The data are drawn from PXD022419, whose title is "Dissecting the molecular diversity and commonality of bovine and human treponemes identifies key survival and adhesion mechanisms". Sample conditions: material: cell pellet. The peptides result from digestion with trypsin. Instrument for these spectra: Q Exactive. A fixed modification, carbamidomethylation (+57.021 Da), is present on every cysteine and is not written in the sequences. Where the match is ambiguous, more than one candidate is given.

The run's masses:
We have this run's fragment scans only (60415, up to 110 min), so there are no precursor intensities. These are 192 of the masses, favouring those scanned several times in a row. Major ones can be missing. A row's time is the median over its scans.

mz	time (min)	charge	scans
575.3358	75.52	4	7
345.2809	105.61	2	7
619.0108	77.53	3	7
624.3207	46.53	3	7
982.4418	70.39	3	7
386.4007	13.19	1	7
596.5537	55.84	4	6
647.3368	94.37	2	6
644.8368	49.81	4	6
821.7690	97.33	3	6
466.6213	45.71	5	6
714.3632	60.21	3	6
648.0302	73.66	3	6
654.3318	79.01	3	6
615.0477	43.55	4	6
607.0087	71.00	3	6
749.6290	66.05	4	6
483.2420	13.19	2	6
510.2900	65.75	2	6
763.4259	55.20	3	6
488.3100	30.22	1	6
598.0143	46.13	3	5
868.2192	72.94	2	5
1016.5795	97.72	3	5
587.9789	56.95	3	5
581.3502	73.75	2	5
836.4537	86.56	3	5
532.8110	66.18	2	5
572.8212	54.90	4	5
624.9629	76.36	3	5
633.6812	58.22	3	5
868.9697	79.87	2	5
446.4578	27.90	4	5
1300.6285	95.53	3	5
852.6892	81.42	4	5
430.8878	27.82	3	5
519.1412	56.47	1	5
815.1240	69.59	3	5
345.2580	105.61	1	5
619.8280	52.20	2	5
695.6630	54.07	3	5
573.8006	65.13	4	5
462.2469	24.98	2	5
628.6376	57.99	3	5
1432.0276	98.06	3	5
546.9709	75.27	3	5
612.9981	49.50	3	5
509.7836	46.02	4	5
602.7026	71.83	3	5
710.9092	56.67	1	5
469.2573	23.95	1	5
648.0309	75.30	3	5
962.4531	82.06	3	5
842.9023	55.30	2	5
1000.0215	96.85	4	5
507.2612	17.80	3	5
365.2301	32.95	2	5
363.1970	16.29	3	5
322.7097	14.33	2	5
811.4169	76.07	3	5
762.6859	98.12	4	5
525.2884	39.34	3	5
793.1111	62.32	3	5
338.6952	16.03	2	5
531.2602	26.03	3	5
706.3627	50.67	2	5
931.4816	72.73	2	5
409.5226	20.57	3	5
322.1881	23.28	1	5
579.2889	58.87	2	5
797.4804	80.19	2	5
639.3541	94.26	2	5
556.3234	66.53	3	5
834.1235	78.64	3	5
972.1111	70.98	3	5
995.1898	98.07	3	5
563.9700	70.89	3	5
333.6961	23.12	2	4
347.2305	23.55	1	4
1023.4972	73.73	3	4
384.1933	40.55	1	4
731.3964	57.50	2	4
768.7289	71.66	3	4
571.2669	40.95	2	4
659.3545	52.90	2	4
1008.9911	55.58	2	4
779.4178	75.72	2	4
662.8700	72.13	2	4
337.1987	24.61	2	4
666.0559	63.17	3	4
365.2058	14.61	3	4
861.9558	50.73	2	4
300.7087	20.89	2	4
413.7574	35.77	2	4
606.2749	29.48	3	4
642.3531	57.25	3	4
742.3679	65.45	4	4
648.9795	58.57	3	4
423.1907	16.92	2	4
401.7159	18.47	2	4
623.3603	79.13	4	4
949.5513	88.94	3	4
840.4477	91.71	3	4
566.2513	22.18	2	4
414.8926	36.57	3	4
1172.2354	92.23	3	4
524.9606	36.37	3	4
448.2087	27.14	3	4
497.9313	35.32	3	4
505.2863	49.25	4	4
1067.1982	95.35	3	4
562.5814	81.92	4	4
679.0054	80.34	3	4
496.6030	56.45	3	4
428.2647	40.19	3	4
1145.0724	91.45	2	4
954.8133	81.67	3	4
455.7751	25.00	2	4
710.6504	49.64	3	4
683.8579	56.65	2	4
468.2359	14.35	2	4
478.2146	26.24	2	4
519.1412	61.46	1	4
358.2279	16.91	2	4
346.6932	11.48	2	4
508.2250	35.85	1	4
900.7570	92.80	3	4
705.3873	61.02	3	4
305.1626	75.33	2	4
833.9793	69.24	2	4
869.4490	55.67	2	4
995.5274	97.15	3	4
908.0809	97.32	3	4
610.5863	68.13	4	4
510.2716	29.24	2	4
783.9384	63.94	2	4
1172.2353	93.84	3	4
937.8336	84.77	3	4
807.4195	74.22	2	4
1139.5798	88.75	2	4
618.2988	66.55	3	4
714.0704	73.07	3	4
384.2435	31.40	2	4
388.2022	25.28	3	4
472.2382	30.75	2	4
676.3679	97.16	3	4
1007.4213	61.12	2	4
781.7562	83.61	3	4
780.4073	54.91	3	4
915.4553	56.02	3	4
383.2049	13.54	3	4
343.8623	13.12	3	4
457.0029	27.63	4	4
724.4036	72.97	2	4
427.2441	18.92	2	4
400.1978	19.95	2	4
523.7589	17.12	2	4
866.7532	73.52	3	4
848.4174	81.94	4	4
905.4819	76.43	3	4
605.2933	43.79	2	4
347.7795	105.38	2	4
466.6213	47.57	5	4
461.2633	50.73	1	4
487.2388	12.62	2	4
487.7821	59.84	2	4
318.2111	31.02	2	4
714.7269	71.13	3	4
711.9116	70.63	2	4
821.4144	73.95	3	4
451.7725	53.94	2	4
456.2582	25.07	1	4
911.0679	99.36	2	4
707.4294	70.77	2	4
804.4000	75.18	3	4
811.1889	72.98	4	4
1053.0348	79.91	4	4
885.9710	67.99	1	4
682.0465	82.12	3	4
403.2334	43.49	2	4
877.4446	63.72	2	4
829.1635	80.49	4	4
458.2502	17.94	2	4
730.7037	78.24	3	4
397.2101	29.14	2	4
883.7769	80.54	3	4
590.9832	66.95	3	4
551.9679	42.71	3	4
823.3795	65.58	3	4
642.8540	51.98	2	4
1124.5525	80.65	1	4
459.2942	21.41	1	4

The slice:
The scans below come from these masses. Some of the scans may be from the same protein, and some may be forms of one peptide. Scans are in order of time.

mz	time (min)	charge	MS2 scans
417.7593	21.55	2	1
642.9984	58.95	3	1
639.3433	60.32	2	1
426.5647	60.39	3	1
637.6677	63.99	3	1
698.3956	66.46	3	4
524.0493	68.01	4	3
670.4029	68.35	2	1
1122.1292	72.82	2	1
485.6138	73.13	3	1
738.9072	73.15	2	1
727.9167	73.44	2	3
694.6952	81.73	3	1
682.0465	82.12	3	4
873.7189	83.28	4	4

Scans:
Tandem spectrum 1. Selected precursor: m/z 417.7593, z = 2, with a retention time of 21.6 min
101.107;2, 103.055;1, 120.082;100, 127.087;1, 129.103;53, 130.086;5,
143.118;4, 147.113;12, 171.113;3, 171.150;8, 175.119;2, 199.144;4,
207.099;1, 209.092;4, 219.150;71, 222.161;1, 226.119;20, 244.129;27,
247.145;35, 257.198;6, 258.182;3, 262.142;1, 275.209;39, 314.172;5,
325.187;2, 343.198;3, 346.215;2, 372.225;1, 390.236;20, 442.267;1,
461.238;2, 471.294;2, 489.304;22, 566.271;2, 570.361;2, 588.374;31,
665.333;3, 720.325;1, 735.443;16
Matched peaks: 147.113 (y1 +K) | 275.209 (y2 +K) | 390.236 (y3 +D) | 489.304 (y4 +V) | 588.374 (y5 +V) | 735.443 (y6 +F) | 247.145 (b2 +VF) | 346.215 (b3 +V) | 129.103 (y1-H2O) | 130.086 (y1-NH3) | 257.198 (y2-H2O) | 258.182 (y2-NH3) | 372.225 (y3-H2O) | 471.294 (y4-H2O) | 570.361 (y5-H2O) | 219.150 (a2) | 171.150 (VV-CO internal) | 199.144 (VV internal) | 244.129 (DK internal) | 314.172 (VVD internal) | 343.198 (VDK internal) | 442.267 (VVDK internal) | 461.238 (FVVD internal) | 101.107 (K immonium) | 120.082 (F immonium)
Peptide call: VFVVDKK
How sure: confident, 99%
Next best: none
Protein: Electron transfer flavoprotein subunit alpha (etfA, A0A0B7GWC8, Treponema phagedenis)

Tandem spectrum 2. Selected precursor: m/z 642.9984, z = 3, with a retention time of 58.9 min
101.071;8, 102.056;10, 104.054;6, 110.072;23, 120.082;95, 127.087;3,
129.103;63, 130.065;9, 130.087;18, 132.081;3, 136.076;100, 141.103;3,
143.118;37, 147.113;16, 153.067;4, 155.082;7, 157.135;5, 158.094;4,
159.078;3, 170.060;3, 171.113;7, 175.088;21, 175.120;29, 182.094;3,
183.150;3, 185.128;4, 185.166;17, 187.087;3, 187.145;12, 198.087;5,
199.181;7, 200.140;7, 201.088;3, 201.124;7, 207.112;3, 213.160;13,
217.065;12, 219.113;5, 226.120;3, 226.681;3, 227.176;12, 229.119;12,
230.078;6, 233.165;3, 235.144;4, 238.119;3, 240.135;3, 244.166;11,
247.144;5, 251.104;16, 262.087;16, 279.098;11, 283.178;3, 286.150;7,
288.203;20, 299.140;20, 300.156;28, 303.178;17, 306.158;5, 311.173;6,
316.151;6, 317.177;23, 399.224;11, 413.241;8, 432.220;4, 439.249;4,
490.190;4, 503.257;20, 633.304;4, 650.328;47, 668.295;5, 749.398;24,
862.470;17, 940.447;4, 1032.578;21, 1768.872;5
Matched peaks: 175.120 (y1 +R) | 303.178 (y2 +Q) | 432.220 (y3 +E) | 503.257 (y4 +A) | 650.328 (y5 +F) | 749.398 (y6 +V) | 862.470 (y7 +L) | 1032.578 (y9 +GI) | 262.087 (b2 +M[+15.9949]N) | 158.094 (y1-NH3) | 286.150 (y2-NH3) | 633.304 (y5-NH3) | 198.087 (b2-CH4SO) | 311.173 (b3-CH4SO) | 143.118 (GI-CO internal) | 171.113 (GI internal) | 185.166 (LV-CO internal) | 199.181 (IL-CO internal) | 201.088 (AE internal) | 213.160 (LV internal) | 219.113 (FA internal) | 227.176 (IL internal) | 230.078 (ND internal) | 247.144 (VF internal) | 251.104 (DY-CO internal) | 279.098 (DY internal) | 101.071 (Q immonium) | 102.056 (E immonium) | 104.054 (M immonium) | 120.082 (F immonium) | 136.076 (Y immonium)
Peptide call: M[+15.9949]NINDYKGILVFAEQR
How sure: confident, 99%
Next best: none
Protein: Electron transfer flavoprotein subunit alpha (etfA, A0A0B7GWC8, Treponema phagedenis)

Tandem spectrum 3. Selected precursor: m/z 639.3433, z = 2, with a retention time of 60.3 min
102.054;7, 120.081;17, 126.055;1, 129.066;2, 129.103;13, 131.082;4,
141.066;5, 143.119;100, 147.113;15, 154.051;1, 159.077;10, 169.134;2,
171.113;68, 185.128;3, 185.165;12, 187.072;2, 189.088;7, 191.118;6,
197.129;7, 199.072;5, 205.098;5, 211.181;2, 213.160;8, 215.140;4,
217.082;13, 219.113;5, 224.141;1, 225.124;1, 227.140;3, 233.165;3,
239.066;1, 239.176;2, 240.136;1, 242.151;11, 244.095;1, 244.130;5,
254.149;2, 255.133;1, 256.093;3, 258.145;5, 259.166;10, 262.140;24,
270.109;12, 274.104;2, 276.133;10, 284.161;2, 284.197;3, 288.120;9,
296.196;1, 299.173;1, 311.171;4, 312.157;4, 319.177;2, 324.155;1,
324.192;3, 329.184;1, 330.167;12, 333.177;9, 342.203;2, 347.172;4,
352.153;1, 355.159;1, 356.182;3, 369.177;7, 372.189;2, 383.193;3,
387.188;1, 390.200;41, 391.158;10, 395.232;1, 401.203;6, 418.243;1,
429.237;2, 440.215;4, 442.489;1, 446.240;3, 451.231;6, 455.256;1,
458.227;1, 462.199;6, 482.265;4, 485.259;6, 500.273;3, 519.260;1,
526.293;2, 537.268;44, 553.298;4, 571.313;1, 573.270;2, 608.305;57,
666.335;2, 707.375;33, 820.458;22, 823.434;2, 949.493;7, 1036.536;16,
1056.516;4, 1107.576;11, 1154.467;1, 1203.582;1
Matched peaks: 147.113 (y1 +K) | 262.140 (y2 +D) | 333.177 (y3 +A) | 390.200 (y4 +G) | 537.268 (y5 +F) | 608.305 (y6 +A) | 707.375 (y7 +V) | 820.458 (y8 +L) | 949.493 (y9 +E) | 1036.536 (y10 +S) | 1107.576 (y11 +A) | 171.113 (b2 +GL) | 242.151 (b3 +A) | 329.184 (b4 +S) | 458.227 (b5 +E) | 571.313 (b6 +L) | 129.103 (y1-H2O) | 244.130 (y2-H2O) | 372.189 (y4-H2O) | 519.260 (y5-H2O) | 224.141 (b3-H2O) | 311.171 (b4-H2O) | 440.215 (b5-H2O) | 553.298 (b6-H2O) | 143.119 (a2) | 129.066 (GA internal) | 131.082 (AS-CO internal) | 141.066 (AS-H2O internal) | 159.077 (AS internal) | 185.128 (LA internal) | 185.165 (LV-CO internal) | 187.072 (AD internal) | 189.088 (SE-CO internal) | 191.118 (AF-CO internal) | 199.072 (SE-H2O internal) | 205.098 (FG internal) | 213.160 (LV internal) | 217.082 (SE internal) | 219.113 (AF internal) | 244.095 (GAD internal) | 270.109 (ASE-H2O internal) | 276.133 (AFG internal) | 284.197 (LVA internal) | 288.120 (ASE internal) | 312.157 (SEL-H2O internal) | 324.192 (ELV-H2O internal) | 330.167 (SEL internal) | 342.203 (ELV internal) | 347.172 (AFGA internal) | 401.203 (LASE internal) | 429.237 (SELV internal) | 102.054 (E immonium) | 120.081 (F immonium)
Peptide call: GLASELVAFGADK
How sure: confident, 99%
Next best: none
Protein: Electron transfer flavoprotein subunit alpha (etfA, A0A0B7GWC8, Treponema phagedenis)

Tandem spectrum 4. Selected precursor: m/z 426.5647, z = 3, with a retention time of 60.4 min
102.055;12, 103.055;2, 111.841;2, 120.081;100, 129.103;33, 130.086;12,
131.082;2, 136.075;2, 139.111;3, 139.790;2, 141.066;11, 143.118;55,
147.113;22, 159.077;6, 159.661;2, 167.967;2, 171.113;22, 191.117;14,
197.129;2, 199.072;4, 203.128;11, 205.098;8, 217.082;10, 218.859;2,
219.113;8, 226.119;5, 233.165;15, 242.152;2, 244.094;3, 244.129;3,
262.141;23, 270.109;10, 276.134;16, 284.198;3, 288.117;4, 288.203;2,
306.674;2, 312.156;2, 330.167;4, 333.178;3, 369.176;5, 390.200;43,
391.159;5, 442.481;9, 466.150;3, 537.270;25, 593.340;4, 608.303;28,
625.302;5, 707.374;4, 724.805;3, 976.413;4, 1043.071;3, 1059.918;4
Same neutral mass as scan 3, in a different charge state and at about the same time. Shared peaks include scan 3's b3, y1, y2, y3, y4, y5, y6 and y7.
Matched peaks: 147.113 (y1 +K) | 262.141 (y2 +D) | 333.178 (y3 +A) | 390.200 (y4 +G) | 537.270 (y5 +F) | 608.303 (y6 +A) | 707.374 (y7 +V) | 171.113 (b2 +GL) | 242.152 (b3 +A) | 129.103 (y1-H2O) | 130.086 (y1-NH3) | 244.129 (y2-H2O) | 143.118 (a2) | 131.082 (AS-CO internal) | 141.066 (AS-H2O internal) | 159.077 (AS internal) | 191.117 (AF-CO internal) | 199.072 (SE-H2O internal) | 205.098 (FG internal) | 217.082 (SE internal) | 219.113 (AF internal) | 244.094 (GAD internal) | 270.109 (ASE-H2O internal) | 276.134 (AFG internal) | 284.198 (LVA internal) | 288.117 (ASE internal) | 312.156 (SEL-H2O internal) | 330.167 (SEL internal) | 102.055 (E immonium) | 120.081 (F immonium)
Peptide call: GLASELVAFGADK
How sure: confident, 99%
Next best: none
Protein: Electron transfer flavoprotein subunit alpha (etfA, A0A0B7GWC8, Treponema phagedenis)

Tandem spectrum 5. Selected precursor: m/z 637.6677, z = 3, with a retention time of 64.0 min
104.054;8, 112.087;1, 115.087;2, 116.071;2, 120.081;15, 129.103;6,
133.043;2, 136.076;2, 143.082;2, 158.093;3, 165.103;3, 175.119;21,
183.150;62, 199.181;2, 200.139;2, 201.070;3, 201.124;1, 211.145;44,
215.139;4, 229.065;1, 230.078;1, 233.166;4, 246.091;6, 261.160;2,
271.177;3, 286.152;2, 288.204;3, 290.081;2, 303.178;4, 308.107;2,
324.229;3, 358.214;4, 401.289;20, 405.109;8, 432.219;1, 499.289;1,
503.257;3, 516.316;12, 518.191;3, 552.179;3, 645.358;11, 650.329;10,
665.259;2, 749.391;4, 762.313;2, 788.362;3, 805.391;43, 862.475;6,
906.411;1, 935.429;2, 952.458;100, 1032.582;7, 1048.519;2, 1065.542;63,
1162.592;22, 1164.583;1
Compared with scan 2, the neutral mass is about 15.99 Da lighter. The peaks in common include scan 2's y1, y2, y3, y4, y5, y6, y7 and y9. Shifted by that mass: that scan's b2 to 246.091.
Matched peaks: 175.119 (y1 +R) | 303.178 (y2 +Q) | 432.219 (y3 +E) | 503.257 (y4 +A) | 650.329 (y5 +F) | 749.391 (y6 +V) | 862.475 (y7 +L) | 1032.582 (y9 +GI) | 246.091 (b2 +MN) | 1162.592 (b10) | 158.093 (y1-NH3) | 286.152 (y2-NH3) | 229.065 (b2-NH3) | 104.054 (M immonium) | 112.087 (R-NH3 immonium) | 120.081 (F immonium) | 136.076 (Y immonium)
Peptide call: MNINDYKGILVFAEQR
How sure: confident, 99%
Next best: none
Protein: Electron transfer flavoprotein subunit alpha (etfA, A0A0B7GWC8, Treponema phagedenis)
Apparently also in the isolation window: LPLFCEDLIR/2 at m/z 638.34, with 211.145 (b2) | 288.204 (y2) | 324.229 (b3) | 401.289 (y3) | 516.316 (y4) | 645.358 (y5) | 805.391 (y6) | 952.458 (y7) | 1065.542 (y8)

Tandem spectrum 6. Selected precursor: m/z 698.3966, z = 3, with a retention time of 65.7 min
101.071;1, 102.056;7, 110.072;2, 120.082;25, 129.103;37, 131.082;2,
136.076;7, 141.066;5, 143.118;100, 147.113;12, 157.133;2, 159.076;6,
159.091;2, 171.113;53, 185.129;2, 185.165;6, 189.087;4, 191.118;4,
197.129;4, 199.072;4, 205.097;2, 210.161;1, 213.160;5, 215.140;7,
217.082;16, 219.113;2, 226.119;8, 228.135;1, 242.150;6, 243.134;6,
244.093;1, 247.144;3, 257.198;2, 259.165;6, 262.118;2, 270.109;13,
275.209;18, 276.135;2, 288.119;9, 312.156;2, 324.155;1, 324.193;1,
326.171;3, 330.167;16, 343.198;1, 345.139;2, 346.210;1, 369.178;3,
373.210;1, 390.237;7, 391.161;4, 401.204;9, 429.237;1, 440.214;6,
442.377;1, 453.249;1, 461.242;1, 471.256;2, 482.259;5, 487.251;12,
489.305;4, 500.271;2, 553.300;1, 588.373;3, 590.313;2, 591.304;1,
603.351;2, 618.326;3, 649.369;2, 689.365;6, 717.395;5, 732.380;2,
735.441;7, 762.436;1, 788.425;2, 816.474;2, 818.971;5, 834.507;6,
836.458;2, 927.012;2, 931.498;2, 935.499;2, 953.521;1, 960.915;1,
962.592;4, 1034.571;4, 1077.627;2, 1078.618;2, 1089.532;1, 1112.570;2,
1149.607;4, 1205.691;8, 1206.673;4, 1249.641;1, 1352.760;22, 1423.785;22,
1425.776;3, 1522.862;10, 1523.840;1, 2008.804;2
Relative to scan 4, the neutral mass is about 815.50 Da heavier. Shared peaks include that scan's b2, b3 and y1. Shifted by that mass: that scan's y2 to 1077.627 (y9 here), y4 to 1205.691 (y11 here), y5 to 1352.760 (y12 here), y6 to 1423.785 (y13 here), y7 to 1522.862 (y14 here).
Matched peaks: 147.113 (y1 +K) | 275.209 (y2 +K) | 390.237 (y3 +D) | 489.305 (y4 +V) | 588.373 (y5 +V) | 735.441 (y6 +F) | 834.507 (y7 +V) | 1077.627 (y9 +DK) | 1205.691 (y11 +GA) | 603.351 (y11++) | 1352.760 (y12 +F) | 1423.785 (y13 +A) | 1522.862 (y14 +V) | 171.113 (b2 +GL) | 242.150 (b3 +A) | 129.103 (y1-H2O) | 257.198 (y2-H2O) | 373.210 (y3-NH3) | 953.521 (y18-NH3++) | 440.214 (b5-H2O) | 553.300 (b6-H2O) | 143.118 (a2) | 131.082 (AS-CO internal) | 141.066 (AS-H2O internal) | 157.133 (LA-CO internal) | 159.076 (AS internal) | 185.129 (LA internal) | 185.165 (LV-CO internal) | 189.087 (SE-CO internal) | 191.118 (AF-CO internal) | 199.072 (SE-H2O internal) | 205.097 (FG internal) | 213.160 (LV internal) | 215.140 (EL-CO internal) | 217.082 (SE internal) | 219.113 (AF internal) | 243.134 (EL internal) | 244.093 (GAD internal) | 247.144 (VF internal) | 270.109 (ASE-H2O internal) | 276.135 (AFG internal) | 288.119 (ASE internal) | 312.156 (SEL-H2O internal) | 330.167 (SEL internal) | 343.198 (DKV internal) | 391.161 (FGAD internal) | 401.204 (LASE internal) | 429.237 (SELV internal) | 461.242 (FVVD internal) | 102.056 (E immonium) | 120.082 (F immonium)
Peptide call: GLASELVAFGADKVFVVDKK
How sure: confident, 99%
Next best: none
Protein: Electron transfer flavoprotein subunit alpha (etfA, A0A0B7GWC8, Treponema phagedenis)

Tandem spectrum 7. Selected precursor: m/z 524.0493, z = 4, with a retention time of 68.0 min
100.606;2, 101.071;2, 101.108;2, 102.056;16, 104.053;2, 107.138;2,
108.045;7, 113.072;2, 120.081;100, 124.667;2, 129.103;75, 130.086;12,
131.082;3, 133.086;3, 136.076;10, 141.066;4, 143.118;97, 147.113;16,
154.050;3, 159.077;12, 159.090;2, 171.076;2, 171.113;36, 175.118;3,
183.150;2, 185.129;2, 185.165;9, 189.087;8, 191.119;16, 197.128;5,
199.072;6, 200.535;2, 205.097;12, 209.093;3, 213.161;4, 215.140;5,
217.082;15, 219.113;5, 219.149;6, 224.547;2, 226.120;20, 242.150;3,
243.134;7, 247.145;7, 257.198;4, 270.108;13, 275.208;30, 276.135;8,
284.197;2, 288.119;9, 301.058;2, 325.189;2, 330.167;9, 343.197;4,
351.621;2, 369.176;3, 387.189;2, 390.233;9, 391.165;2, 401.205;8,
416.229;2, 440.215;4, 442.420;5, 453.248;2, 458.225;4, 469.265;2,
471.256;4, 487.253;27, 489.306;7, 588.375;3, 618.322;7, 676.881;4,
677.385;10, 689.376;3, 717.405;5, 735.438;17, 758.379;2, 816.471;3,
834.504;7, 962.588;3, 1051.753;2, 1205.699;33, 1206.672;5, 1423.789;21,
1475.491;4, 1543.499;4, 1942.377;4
Same neutral mass as scan 6, at another charge, but 2 min later. The peaks in common include that scan's y2, y3, y4, y5, y6, y7, y11 and y13.
Matched peaks: 147.113 (y1 +K) | 275.208 (y2 +K) | 390.233 (y3 +D) | 489.306 (y4 +V) | 588.375 (y5 +V) | 735.438 (y6 +F) | 834.504 (y7 +V) | 962.588 (y8 +K) | 1205.699 (y11 +GAD) | 676.881 (y12++ +F) | 1423.789 (y13 +A) | 171.113 (b2 +GL) | 242.150 (b3 +A) | 458.225 (b5 +SE) | 129.103 (y1-H2O) | 130.086 (y1-NH3) | 257.198 (y2-H2O) | 440.215 (b5-H2O) | 143.118 (a2) | 131.082 (AS-CO internal) | 141.066 (AS-H2O internal) | 159.077 (AS internal) | 185.129 (LA internal) | 185.165 (LV-CO internal) | 189.087 (SE-CO internal) | 191.119 (AF-CO internal) | 199.072 (SE-H2O internal) | 205.097 (FG internal) | 213.161 (LV internal) | 215.140 (EL-CO internal) | 217.082 (SE internal) | 219.113 (AF internal) | 219.149 (VF-CO internal) | 243.134 (EL internal) | 247.145 (VF internal) | 270.108 (ASE-H2O internal) | 276.135 (AFG internal) | 284.197 (LVA internal) | 288.119 (ASE internal) | 330.167 (SEL internal) | 343.197 (DKV internal) | 401.205 (LASE internal) | 101.108 (K immonium) | 102.056 (E immonium) | 120.081 (F immonium)
Peptide call: GLASELVAFGADKVFVVDKK
How sure: confident, 99%
Next best: none
Protein: Electron transfer flavoprotein subunit alpha (etfA, A0A0B7GWC8, Treponema phagedenis)

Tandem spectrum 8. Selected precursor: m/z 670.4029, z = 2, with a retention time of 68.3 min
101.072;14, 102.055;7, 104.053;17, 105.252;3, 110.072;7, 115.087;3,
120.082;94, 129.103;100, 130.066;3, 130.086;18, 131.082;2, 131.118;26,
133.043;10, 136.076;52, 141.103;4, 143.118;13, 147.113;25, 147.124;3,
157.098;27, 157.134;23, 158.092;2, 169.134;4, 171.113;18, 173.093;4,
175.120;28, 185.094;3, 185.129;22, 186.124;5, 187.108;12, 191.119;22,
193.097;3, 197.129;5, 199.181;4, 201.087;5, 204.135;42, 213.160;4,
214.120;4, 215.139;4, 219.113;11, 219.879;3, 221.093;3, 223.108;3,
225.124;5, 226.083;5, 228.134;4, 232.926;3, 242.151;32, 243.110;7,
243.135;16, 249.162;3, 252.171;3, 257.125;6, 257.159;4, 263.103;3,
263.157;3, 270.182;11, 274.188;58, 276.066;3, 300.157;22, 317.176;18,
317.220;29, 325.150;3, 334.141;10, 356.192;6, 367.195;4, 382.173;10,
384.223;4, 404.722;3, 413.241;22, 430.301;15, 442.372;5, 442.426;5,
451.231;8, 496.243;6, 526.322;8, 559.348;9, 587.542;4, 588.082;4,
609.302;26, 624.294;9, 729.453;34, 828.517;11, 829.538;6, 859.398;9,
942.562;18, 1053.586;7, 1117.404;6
Matched peaks: 147.113 (y1 +K) | 204.135 (y2 +G) | 317.220 (y3 +L) | 430.301 (y4 +L) | 559.348 (y5 +E) | 729.453 (y7 +GL) | 828.517 (y8 +V) | 942.562 (y9 +N) | 157.098 (b2 +GV) | 270.182 (b3 +L) | 130.086 (y1-NH3) | 186.124 (y2-H2O) | 187.108 (y2-NH3) | 1053.586 (y10-NH3) | 252.171 (b3-H2O) | 129.103 (a2) | 300.157 (GLE internal) | 356.192 (LQN internal) | 384.223 (NVGL internal) | 413.241 (GLEL internal) | 101.072 (Q immonium) | 102.055 (E immonium)
Peptide call: GVLQNVGLELLGK
How sure: confident, 99%
Next best: none
Protein: Electron transfer flavoprotein subunit alpha (etfA, A0A0B7GWC8, Treponema phagedenis)

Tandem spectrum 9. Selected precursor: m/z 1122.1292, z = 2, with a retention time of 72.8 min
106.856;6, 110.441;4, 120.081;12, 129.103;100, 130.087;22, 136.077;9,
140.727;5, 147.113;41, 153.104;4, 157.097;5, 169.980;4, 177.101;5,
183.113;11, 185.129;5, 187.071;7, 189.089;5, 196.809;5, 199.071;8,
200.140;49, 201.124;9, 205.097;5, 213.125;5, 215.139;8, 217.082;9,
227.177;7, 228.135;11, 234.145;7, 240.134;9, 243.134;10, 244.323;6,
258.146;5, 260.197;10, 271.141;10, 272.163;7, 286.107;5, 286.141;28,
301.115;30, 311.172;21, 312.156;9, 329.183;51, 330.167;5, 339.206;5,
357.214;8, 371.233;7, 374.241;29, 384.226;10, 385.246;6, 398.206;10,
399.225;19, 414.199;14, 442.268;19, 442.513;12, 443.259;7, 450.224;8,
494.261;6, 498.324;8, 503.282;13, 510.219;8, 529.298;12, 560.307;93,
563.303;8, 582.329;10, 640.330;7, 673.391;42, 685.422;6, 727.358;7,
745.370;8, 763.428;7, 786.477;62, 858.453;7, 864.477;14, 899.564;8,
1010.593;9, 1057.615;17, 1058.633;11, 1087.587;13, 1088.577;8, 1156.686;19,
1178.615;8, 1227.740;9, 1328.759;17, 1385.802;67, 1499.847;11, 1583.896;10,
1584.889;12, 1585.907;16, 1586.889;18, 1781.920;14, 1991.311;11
Matched peaks: 147.113 (y1 +K) | 260.197 (y2 +I) | 374.241 (y3 +N) | 503.282 (y4 +E) | 560.307 (y5 +G) | 673.391 (y6 +L) | 786.477 (y7 +L) | 899.564 (y8 +I) | 1057.615 (y10 +SA) | 1156.686 (y11 +V) | 1227.740 (y12 +A) | 1328.759 (y13 +T) | 1385.802 (y14 +G) | 1585.907 (y16 +SL) | 200.140 (b2 +AK) | 329.183 (b3 +E) | 442.268 (b4 +L) | 529.298 (b5 +S) | 745.370 (b7 +ES) | 858.453 (b8 +L) | 129.103 (y1-H2O) | 130.087 (y1-NH3) | 357.214 (y3-NH3) | 183.113 (b2-NH3) | 311.172 (b3-H2O) | 312.156 (b3-NH3) | 640.330 (b6-H2O) | 727.358 (b7-H2O) | 185.129 (AI internal) | 187.071 (GE internal) | 189.089 (SE-CO internal) | 199.071 (SE-H2O internal) | 201.124 (LS internal) | 215.139 (EL-CO internal) | 217.082 (SE internal) | 227.177 (IL internal) | 228.135 (NI internal) | 240.134 (KE-H2O internal) | 243.134 (EL internal) | 258.146 (KE internal) | 272.163 (LGT internal) | 301.115 (GEN internal) | 330.167 (ELS internal) | 371.233 (KEL internal) | 385.246 (SAIL internal) | 414.199 (LGEN internal)
Peptide call: AKELSESLGTAVSAILLGENIK
How sure: confident, 99%
Next best: none
Protein: Electron transfer flavoprotein subunit alpha (etfA, A0A0B7GWC8, Treponema phagedenis)

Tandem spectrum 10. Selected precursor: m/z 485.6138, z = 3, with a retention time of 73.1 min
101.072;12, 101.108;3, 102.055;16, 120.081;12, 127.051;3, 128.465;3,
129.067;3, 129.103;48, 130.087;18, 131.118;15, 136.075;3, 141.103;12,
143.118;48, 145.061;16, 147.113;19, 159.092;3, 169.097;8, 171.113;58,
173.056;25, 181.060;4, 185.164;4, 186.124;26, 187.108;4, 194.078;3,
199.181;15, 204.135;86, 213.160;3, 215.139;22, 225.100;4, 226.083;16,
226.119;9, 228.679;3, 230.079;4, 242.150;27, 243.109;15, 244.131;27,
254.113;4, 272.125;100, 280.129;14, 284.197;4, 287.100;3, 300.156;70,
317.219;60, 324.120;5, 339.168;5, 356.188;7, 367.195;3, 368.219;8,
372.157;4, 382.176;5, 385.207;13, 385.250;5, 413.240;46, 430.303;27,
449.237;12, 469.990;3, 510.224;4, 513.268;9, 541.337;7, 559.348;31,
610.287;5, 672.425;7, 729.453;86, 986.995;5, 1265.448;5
Compared with scan 8, this peptide measures about 115.03 Da heavier. The peaks in common include scan 8's y1, y2, y3, y4, y5 and y7. Shifted by that mass: scan 8's b2 to 272.125 (b3 here), b3 to 385.207 (b4 here).
Matched peaks: 147.113 (y1 +K) | 204.135 (y2 +G) | 317.219 (y3 +L) | 430.303 (y4 +L) | 559.348 (y5 +E) | 672.425 (y6 +L) | 729.453 (y7 +G) | 173.056 (b2 +DG) | 272.125 (b3 +V) | 385.207 (b4 +L) | 513.268 (b5 +Q) | 129.103 (y1-H2O) | 130.087 (y1-NH3) | 186.124 (y2-H2O) | 187.108 (y2-NH3) | 541.337 (y5-H2O) | 254.113 (b3-H2O) | 367.195 (b4-H2O) | 610.287 (b6-NH3) | 145.061 (a2) | 244.131 (a3) | 143.118 (GL-CO internal) | 171.113 (GL internal) | 185.164 (VL-CO internal) | 213.160 (VL internal) | 242.150 (LQ internal) | 243.109 (QN internal) | 284.197 (LLG internal) | 300.156 (GLE internal) | 413.240 (GLEL internal) | 101.072 (Q immonium) | 101.108 (K immonium) | 102.055 (E immonium)
Peptide call: DGVLQNVGLELLGK
How sure: confident, 99%
Next best: none
Protein: Electron transfer flavoprotein subunit alpha (etfA, A0A0B7GWC8, Treponema phagedenis)

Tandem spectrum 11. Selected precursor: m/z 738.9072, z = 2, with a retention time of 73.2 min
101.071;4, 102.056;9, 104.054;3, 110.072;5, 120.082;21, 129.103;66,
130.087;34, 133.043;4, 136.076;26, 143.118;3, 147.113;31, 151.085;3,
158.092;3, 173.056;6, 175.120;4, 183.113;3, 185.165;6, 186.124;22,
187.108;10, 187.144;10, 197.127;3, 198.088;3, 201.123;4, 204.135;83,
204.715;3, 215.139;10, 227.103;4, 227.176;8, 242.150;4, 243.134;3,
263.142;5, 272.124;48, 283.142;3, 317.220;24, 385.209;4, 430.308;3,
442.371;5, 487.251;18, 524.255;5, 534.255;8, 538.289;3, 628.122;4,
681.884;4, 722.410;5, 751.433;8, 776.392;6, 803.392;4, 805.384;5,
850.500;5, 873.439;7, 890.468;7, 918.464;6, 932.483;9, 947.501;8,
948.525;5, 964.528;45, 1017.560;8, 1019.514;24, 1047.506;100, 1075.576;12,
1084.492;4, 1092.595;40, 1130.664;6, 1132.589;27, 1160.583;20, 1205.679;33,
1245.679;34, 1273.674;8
Matched peaks: -
Peptide call: unknown

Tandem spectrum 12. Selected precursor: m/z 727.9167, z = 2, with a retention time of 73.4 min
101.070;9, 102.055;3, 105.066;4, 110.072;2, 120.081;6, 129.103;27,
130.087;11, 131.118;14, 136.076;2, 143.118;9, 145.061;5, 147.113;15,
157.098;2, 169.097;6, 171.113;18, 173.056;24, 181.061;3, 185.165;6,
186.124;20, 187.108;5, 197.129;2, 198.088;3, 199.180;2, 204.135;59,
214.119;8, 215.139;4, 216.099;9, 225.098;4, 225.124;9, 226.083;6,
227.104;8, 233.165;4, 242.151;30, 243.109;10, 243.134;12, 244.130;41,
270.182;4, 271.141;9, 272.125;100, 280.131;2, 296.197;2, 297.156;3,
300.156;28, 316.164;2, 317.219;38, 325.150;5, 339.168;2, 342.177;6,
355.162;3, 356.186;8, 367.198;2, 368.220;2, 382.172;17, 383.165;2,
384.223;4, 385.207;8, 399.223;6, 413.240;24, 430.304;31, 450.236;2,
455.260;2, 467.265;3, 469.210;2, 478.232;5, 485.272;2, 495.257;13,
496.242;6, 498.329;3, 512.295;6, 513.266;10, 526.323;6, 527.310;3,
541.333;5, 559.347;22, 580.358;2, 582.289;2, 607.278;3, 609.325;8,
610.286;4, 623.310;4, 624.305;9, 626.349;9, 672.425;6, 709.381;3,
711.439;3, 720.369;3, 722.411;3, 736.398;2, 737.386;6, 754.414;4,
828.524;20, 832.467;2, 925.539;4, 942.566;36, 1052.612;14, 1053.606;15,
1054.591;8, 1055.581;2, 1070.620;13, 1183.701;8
The same neutral mass as scan 10, at another charge and at about the same time. The peaks in common include scan 10's b4, b5, y1, y2, y3, y4, y5 and y6.
Matched peaks: 147.113 (y1 +K) | 204.135 (y2 +G) | 317.219 (y3 +L) | 430.304 (y4 +L) | 559.347 (y5 +E) | 672.425 (y6 +L) | 828.524 (y8 +VG) | 942.566 (y9 +N) | 1070.620 (y10 +Q) | 1183.701 (y11 +L) | 173.056 (b2 +DG) | 272.125 (b3 +V) | 385.207 (b4 +L) | 513.266 (b5 +Q) | 129.103 (y1-H2O) | 130.087 (y1-NH3) | 186.124 (y2-H2O) | 187.108 (y2-NH3) | 541.333 (y5-H2O) | 711.439 (y7-H2O) | 925.539 (y9-NH3) | 1052.612 (y10-H2O) | 1053.606 (y10-NH3) | 367.198 (b4-H2O) | 495.257 (b5-H2O) | 496.242 (b5-NH3) | 610.286 (b6-NH3) | 145.061 (a2) | 244.130 (a3) | 485.272 (a5) | 143.118 (GL-CO internal) | 157.098 (GV internal) | 171.113 (GL internal) | 214.119 (NV internal) | 215.139 (LE-CO internal) | 225.124 (LE-H2O internal) | 242.151 (LQ internal) | 243.109 (QN internal) | 243.134 (LE internal) | 270.182 (GVL internal) | 271.141 (NVG internal) | 300.156 (GLE internal) | 342.177 (QNV internal) | 384.223 (NVGL internal) | 399.223 (VGLE internal) | 413.240 (GLEL internal) | 455.260 (VLQN internal) | 101.070 (Q immonium) | 102.055 (E immonium)
Peptide call: DGVLQNVGLELLGK
How sure: confident, 99%
Next best: none
Protein: Electron transfer flavoprotein subunit alpha (etfA, A0A0B7GWC8, Treponema phagedenis)

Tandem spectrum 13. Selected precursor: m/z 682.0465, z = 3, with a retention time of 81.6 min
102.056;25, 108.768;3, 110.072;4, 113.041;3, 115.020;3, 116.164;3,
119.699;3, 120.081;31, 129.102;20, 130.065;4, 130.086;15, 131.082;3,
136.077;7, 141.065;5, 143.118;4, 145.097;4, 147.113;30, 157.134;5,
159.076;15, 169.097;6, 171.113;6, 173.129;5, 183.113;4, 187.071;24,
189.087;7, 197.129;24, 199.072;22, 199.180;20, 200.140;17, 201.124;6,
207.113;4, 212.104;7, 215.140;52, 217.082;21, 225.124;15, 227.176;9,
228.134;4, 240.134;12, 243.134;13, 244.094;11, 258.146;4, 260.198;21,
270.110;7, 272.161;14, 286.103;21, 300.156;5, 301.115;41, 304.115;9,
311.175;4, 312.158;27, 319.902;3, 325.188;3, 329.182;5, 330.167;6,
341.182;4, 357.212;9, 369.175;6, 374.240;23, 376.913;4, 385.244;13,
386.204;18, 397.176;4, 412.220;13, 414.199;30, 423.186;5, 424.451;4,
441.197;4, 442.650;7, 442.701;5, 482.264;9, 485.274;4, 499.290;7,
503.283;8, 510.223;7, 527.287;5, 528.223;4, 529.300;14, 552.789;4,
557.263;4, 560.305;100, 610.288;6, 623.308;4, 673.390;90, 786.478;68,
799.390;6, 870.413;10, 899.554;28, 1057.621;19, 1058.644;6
Against scan 9, this peptide measures about 199.13 Da lighter. Recurring here: that scan's y2, y3, y4, y5, y6, y7, y8 and y10. Shifted by that mass: that scan's b4 to 243.134 (b2 here), b5 to 330.167 (b3 here).
Matched peaks: 147.113 (y1 +K) | 260.198 (y2 +I) | 374.240 (y3 +N) | 503.283 (y4 +E) | 560.305 (y5 +G) | 673.390 (y6 +L) | 786.478 (y7 +L) | 899.554 (y8 +I) | 1057.621 (y10 +SA) | 243.134 (b2 +EL) | 330.167 (b3 +S) | 129.102 (y1-H2O) | 130.086 (y1-NH3) | 357.212 (y3-NH3) | 485.274 (y4-H2O) | 225.124 (b2-H2O) | 312.158 (b3-H2O) | 441.197 (b4-H2O) | 799.390 (b8-H2O) | 102.056 (a1) | 215.140 (a2) | 131.082 (GT-CO internal) | 141.065 (GT-H2O internal) | 143.118 (LG-CO internal) | 159.076 (GT internal) | 171.113 (LG internal) | 173.129 (LS-CO internal) | 183.113 (LS-H2O internal) | 187.071 (GE internal) | 189.087 (SE-CO internal) | 199.072 (SE-H2O internal) | 199.180 (IL-CO internal) | 200.140 (NI-CO internal) | 201.124 (LS internal) | 217.082 (SE internal) | 227.176 (IL internal) | 228.134 (NI internal) | 240.134 (SLG-H2O internal) | 244.094 (EN internal) | 258.146 (SLG internal) | 272.161 (LGT internal) | 286.103 (SES-H2O internal) | 300.156 (LGE internal) | 301.115 (GEN internal) | 304.115 (SES internal) | 329.182 (GTAV internal) | 385.244 (SAIL internal) | 414.199 (LGEN internal)
Peptide call: ELSESLGTAVSAILLGENIK
How sure: confident, 99%
Next best: none
Protein: Electron transfer flavoprotein subunit alpha (etfA, A0A0B7GWC8, Treponema phagedenis)

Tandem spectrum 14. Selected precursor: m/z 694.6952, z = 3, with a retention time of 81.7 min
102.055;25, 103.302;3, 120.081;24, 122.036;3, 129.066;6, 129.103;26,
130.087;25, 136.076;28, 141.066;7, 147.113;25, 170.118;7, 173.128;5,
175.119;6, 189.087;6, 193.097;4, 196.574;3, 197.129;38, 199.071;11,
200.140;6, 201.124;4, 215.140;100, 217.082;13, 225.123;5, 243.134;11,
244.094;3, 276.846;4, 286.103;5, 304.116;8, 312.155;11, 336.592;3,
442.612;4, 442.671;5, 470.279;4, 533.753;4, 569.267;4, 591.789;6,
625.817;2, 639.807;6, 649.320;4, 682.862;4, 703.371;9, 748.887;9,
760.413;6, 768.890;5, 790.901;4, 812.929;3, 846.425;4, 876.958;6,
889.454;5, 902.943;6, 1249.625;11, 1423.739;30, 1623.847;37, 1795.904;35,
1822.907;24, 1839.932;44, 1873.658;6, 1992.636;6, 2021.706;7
Matched peaks: -
Peptide call: none found

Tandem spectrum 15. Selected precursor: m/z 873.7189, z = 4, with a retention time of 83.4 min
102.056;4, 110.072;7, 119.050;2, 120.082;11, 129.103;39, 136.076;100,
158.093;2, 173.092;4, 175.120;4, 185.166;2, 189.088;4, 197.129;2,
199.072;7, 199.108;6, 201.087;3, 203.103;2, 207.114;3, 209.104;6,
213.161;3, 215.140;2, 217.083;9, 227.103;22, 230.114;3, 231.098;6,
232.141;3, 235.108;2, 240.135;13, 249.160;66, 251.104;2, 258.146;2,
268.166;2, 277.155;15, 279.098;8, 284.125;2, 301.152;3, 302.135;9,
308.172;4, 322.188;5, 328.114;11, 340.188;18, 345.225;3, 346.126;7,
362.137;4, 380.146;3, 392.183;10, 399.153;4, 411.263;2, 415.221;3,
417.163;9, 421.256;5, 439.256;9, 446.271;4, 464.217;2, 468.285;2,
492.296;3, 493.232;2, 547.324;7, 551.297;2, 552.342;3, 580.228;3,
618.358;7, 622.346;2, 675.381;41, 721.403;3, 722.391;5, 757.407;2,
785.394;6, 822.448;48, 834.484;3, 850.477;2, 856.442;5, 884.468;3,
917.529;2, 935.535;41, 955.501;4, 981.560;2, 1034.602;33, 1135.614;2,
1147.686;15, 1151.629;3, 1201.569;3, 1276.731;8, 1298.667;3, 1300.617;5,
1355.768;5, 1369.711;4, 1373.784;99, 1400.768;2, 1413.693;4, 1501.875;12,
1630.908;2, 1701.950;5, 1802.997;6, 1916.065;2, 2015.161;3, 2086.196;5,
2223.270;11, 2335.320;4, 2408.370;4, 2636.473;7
Matched peaks: 175.120 (y1 +R) | 232.141 (y2 +G) | 345.225 (y3 +L) | 446.271 (y4 +T) | 547.324 (y5 +T) | 618.358 (y6 +A) | 675.381 (y7 +G) | 822.448 (y8 +F) | 935.535 (y9 +L) | 1034.602 (y10 +V) | 1147.686 (y11 +I) | 1276.731 (y12 +E) | 1373.784 (y13 +P) | 1501.875 (y14 +K) | 1630.908 (y15 +E) | 1701.950 (y16 +A) | 1802.997 (y17 +T) | 2015.161 (y19 +VI) | 2086.196 (y20 +A) | 2223.270 (y21 +H) | 2636.473 (y25) | 277.155 (b2 +LY) | 392.183 (b3 +D) | 493.232 (b4 +T) | 158.093 (y1-NH3) | 917.529 (y9-H2O) | 1355.768 (y13-H2O) | 249.160 (a2) | 173.092 (TA internal) | 185.166 (VI-CO internal) | 189.088 (DT-CO internal) | 197.129 (IT-H2O internal) | 199.072 (DT-H2O internal) | 199.108 (PE-CO internal) | 201.087 (EA internal) | 203.103 (TT internal) | 207.114 (AY-CO internal) | 209.104 (HA internal) | 213.161 (VI internal) | 215.140 (IT internal) | 217.083 (DT internal) | 227.103 (PE internal) | 230.114 (TQ internal) | 231.098 (TE internal) | 235.108 (AY internal) | 240.135 (EK-H2O internal) | 251.104 (YD-CO internal) | 258.146 (EK internal) | 279.098 (YD internal) | 284.125 (TEA-H2O internal) | 301.152 (TQA internal) | 302.135 (TEA internal) | 308.172 (HAV internal) | 322.188 (ALH internal) | 328.114 (DTE-H2O internal) | 340.188 (PEI internal) | 346.126 (DTE internal) | 362.137 (YDT-H2O internal) | 380.146 (YDT internal) | 415.221 (ITAE internal) | 417.163 (DTEA internal) | 421.256 (LHAV internal) | 439.256 (PEIV internal) | 464.217 (AYTQ internal) | 468.285 (KPEI internal) | 552.342 (PEIVL internal) | 102.056 (E immonium) | 110.072 (H immonium) | 120.082 (F immonium) | 136.076 (Y immonium)
Peptide call: LYDTEAYTQALHAVITAEKPEIVLFGATTLGR
How sure: confident, 99%
Next best: none
Protein: Electron transfer flavoprotein subunit alpha (etfA, A0A0B7GWC8, Treponema phagedenis)

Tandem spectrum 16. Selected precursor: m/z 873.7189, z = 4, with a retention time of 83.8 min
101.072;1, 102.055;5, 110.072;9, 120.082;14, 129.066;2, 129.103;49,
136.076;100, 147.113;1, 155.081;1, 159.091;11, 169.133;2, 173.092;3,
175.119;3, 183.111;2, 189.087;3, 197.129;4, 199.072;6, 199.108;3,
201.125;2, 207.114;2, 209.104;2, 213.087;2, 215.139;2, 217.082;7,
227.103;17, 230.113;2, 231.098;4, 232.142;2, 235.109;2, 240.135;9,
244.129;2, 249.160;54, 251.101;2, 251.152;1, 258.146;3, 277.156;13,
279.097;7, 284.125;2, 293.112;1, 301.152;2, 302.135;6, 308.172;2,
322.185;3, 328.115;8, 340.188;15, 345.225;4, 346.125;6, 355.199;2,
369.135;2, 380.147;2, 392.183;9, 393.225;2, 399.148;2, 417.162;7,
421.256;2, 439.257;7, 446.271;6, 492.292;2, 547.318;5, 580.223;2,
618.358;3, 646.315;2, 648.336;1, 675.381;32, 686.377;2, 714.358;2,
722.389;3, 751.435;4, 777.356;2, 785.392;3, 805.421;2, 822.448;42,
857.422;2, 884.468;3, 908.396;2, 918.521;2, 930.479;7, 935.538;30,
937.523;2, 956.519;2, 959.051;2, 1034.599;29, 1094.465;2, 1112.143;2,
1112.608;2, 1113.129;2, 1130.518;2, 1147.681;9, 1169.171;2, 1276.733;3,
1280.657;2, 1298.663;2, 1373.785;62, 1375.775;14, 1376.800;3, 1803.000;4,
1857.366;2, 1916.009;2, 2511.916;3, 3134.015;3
The same precursor as scan 15 and at about the same time. Shared peaks include that scan's y7, y8, y9, y10, y11, y12, y13 and y17.
Matched peaks: 175.119 (y1 +R) | 232.142 (y2 +G) | 345.225 (y3 +L) | 446.271 (y4 +T) | 547.318 (y5 +T) | 618.358 (y6 +A) | 675.381 (y7 +G) | 822.448 (y8 +F) | 935.538 (y9 +L) | 1034.599 (y10 +V) | 1147.681 (y11 +I) | 1276.733 (y12 +E) | 1373.785 (y13 +P) | 751.435 (y14++ +K) | 1803.000 (y17 +TAE) | 1112.143 (y21++) | 277.156 (b2 +LY) | 392.183 (b3 +D) | 805.421 (y8-NH3) | 918.521 (y9-NH3) | 249.160 (a2) | 129.066 (GA internal) | 155.081 (TA-H2O internal) | 173.092 (TA internal) | 189.087 (DT-CO internal) | 197.129 (IT-H2O internal) | 199.072 (DT-H2O internal) | 199.108 (PE-CO internal) | 207.114 (AY-CO internal) | 209.104 (HA internal) | 213.087 (TE-H2O internal) | 215.139 (IT internal) | 217.082 (DT internal) | 227.103 (PE internal) | 230.113 (TQ internal) | 231.098 (TE internal) | 235.109 (AY internal) | 240.135 (EK-H2O internal) | 251.101 (YD-CO internal) | 251.152 (LH internal) | 258.146 (EK internal) | 279.097 (YD internal) | 284.125 (TEA-H2O internal) | 301.152 (TQA internal) | 302.135 (TEA internal) | 308.172 (HAV internal) | 322.185 (ALH internal) | 328.115 (DTE-H2O internal) | 340.188 (PEI internal) | 346.125 (DTE internal) | 355.199 (EKP internal) | 380.147 (YDT internal) | 393.225 (ALHA internal) | 417.162 (DTEA internal) | 421.256 (LHAV internal) | 439.257 (PEIV internal) | 101.072 (Q immonium) | 102.055 (E immonium) | 110.072 (H immonium) | 120.082 (F immonium) | 136.076 (Y immonium)
Peptide call: LYDTEAYTQALHAVITAEKPEIVLFGATTLGR
How sure: confident, 99%
Next best: none
Protein: Electron transfer flavoprotein subunit alpha (etfA, A0A0B7GWC8, Treponema phagedenis)

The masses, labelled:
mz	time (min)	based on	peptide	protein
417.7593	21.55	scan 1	VFVVDKK	etfA
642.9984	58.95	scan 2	M[+15.9949]NINDYKGILVFAEQR	etfA
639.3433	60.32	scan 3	GLASELVAFGADK	etfA
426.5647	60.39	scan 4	GLASELVAFGADK	etfA
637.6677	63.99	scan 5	MNINDYKGILVFAEQR	etfA
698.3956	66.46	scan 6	GLASELVAFGADKVFVVDKK	etfA
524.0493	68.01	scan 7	GLASELVAFGADKVFVVDKK	etfA
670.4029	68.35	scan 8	GVLQNVGLELLGK	etfA
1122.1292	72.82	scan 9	AKELSESLGTAVSAILLGENIK	etfA
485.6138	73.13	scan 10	DGVLQNVGLELLGK	etfA
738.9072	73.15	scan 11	unknown	-
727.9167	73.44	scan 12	DGVLQNVGLELLGK	etfA
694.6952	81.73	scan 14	unknown	-
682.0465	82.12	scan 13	ELSESLGTAVSAILLGENIK	etfA
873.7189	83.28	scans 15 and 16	LYDTEAYTQALHAVITAEKPEIVLFGATTLGR	etfA

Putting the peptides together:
- Scans 1, 2, 3, 4, 5, 6, 7, 8, 9, 10, 12, 13, 15 and 16: 9 peptides of Electron transfer flavoprotein subunit alpha (etfA, A0A0B7GWC8, Treponema phagedenis). These scans cover residues 1-72 and 76-107 of its 335 residues.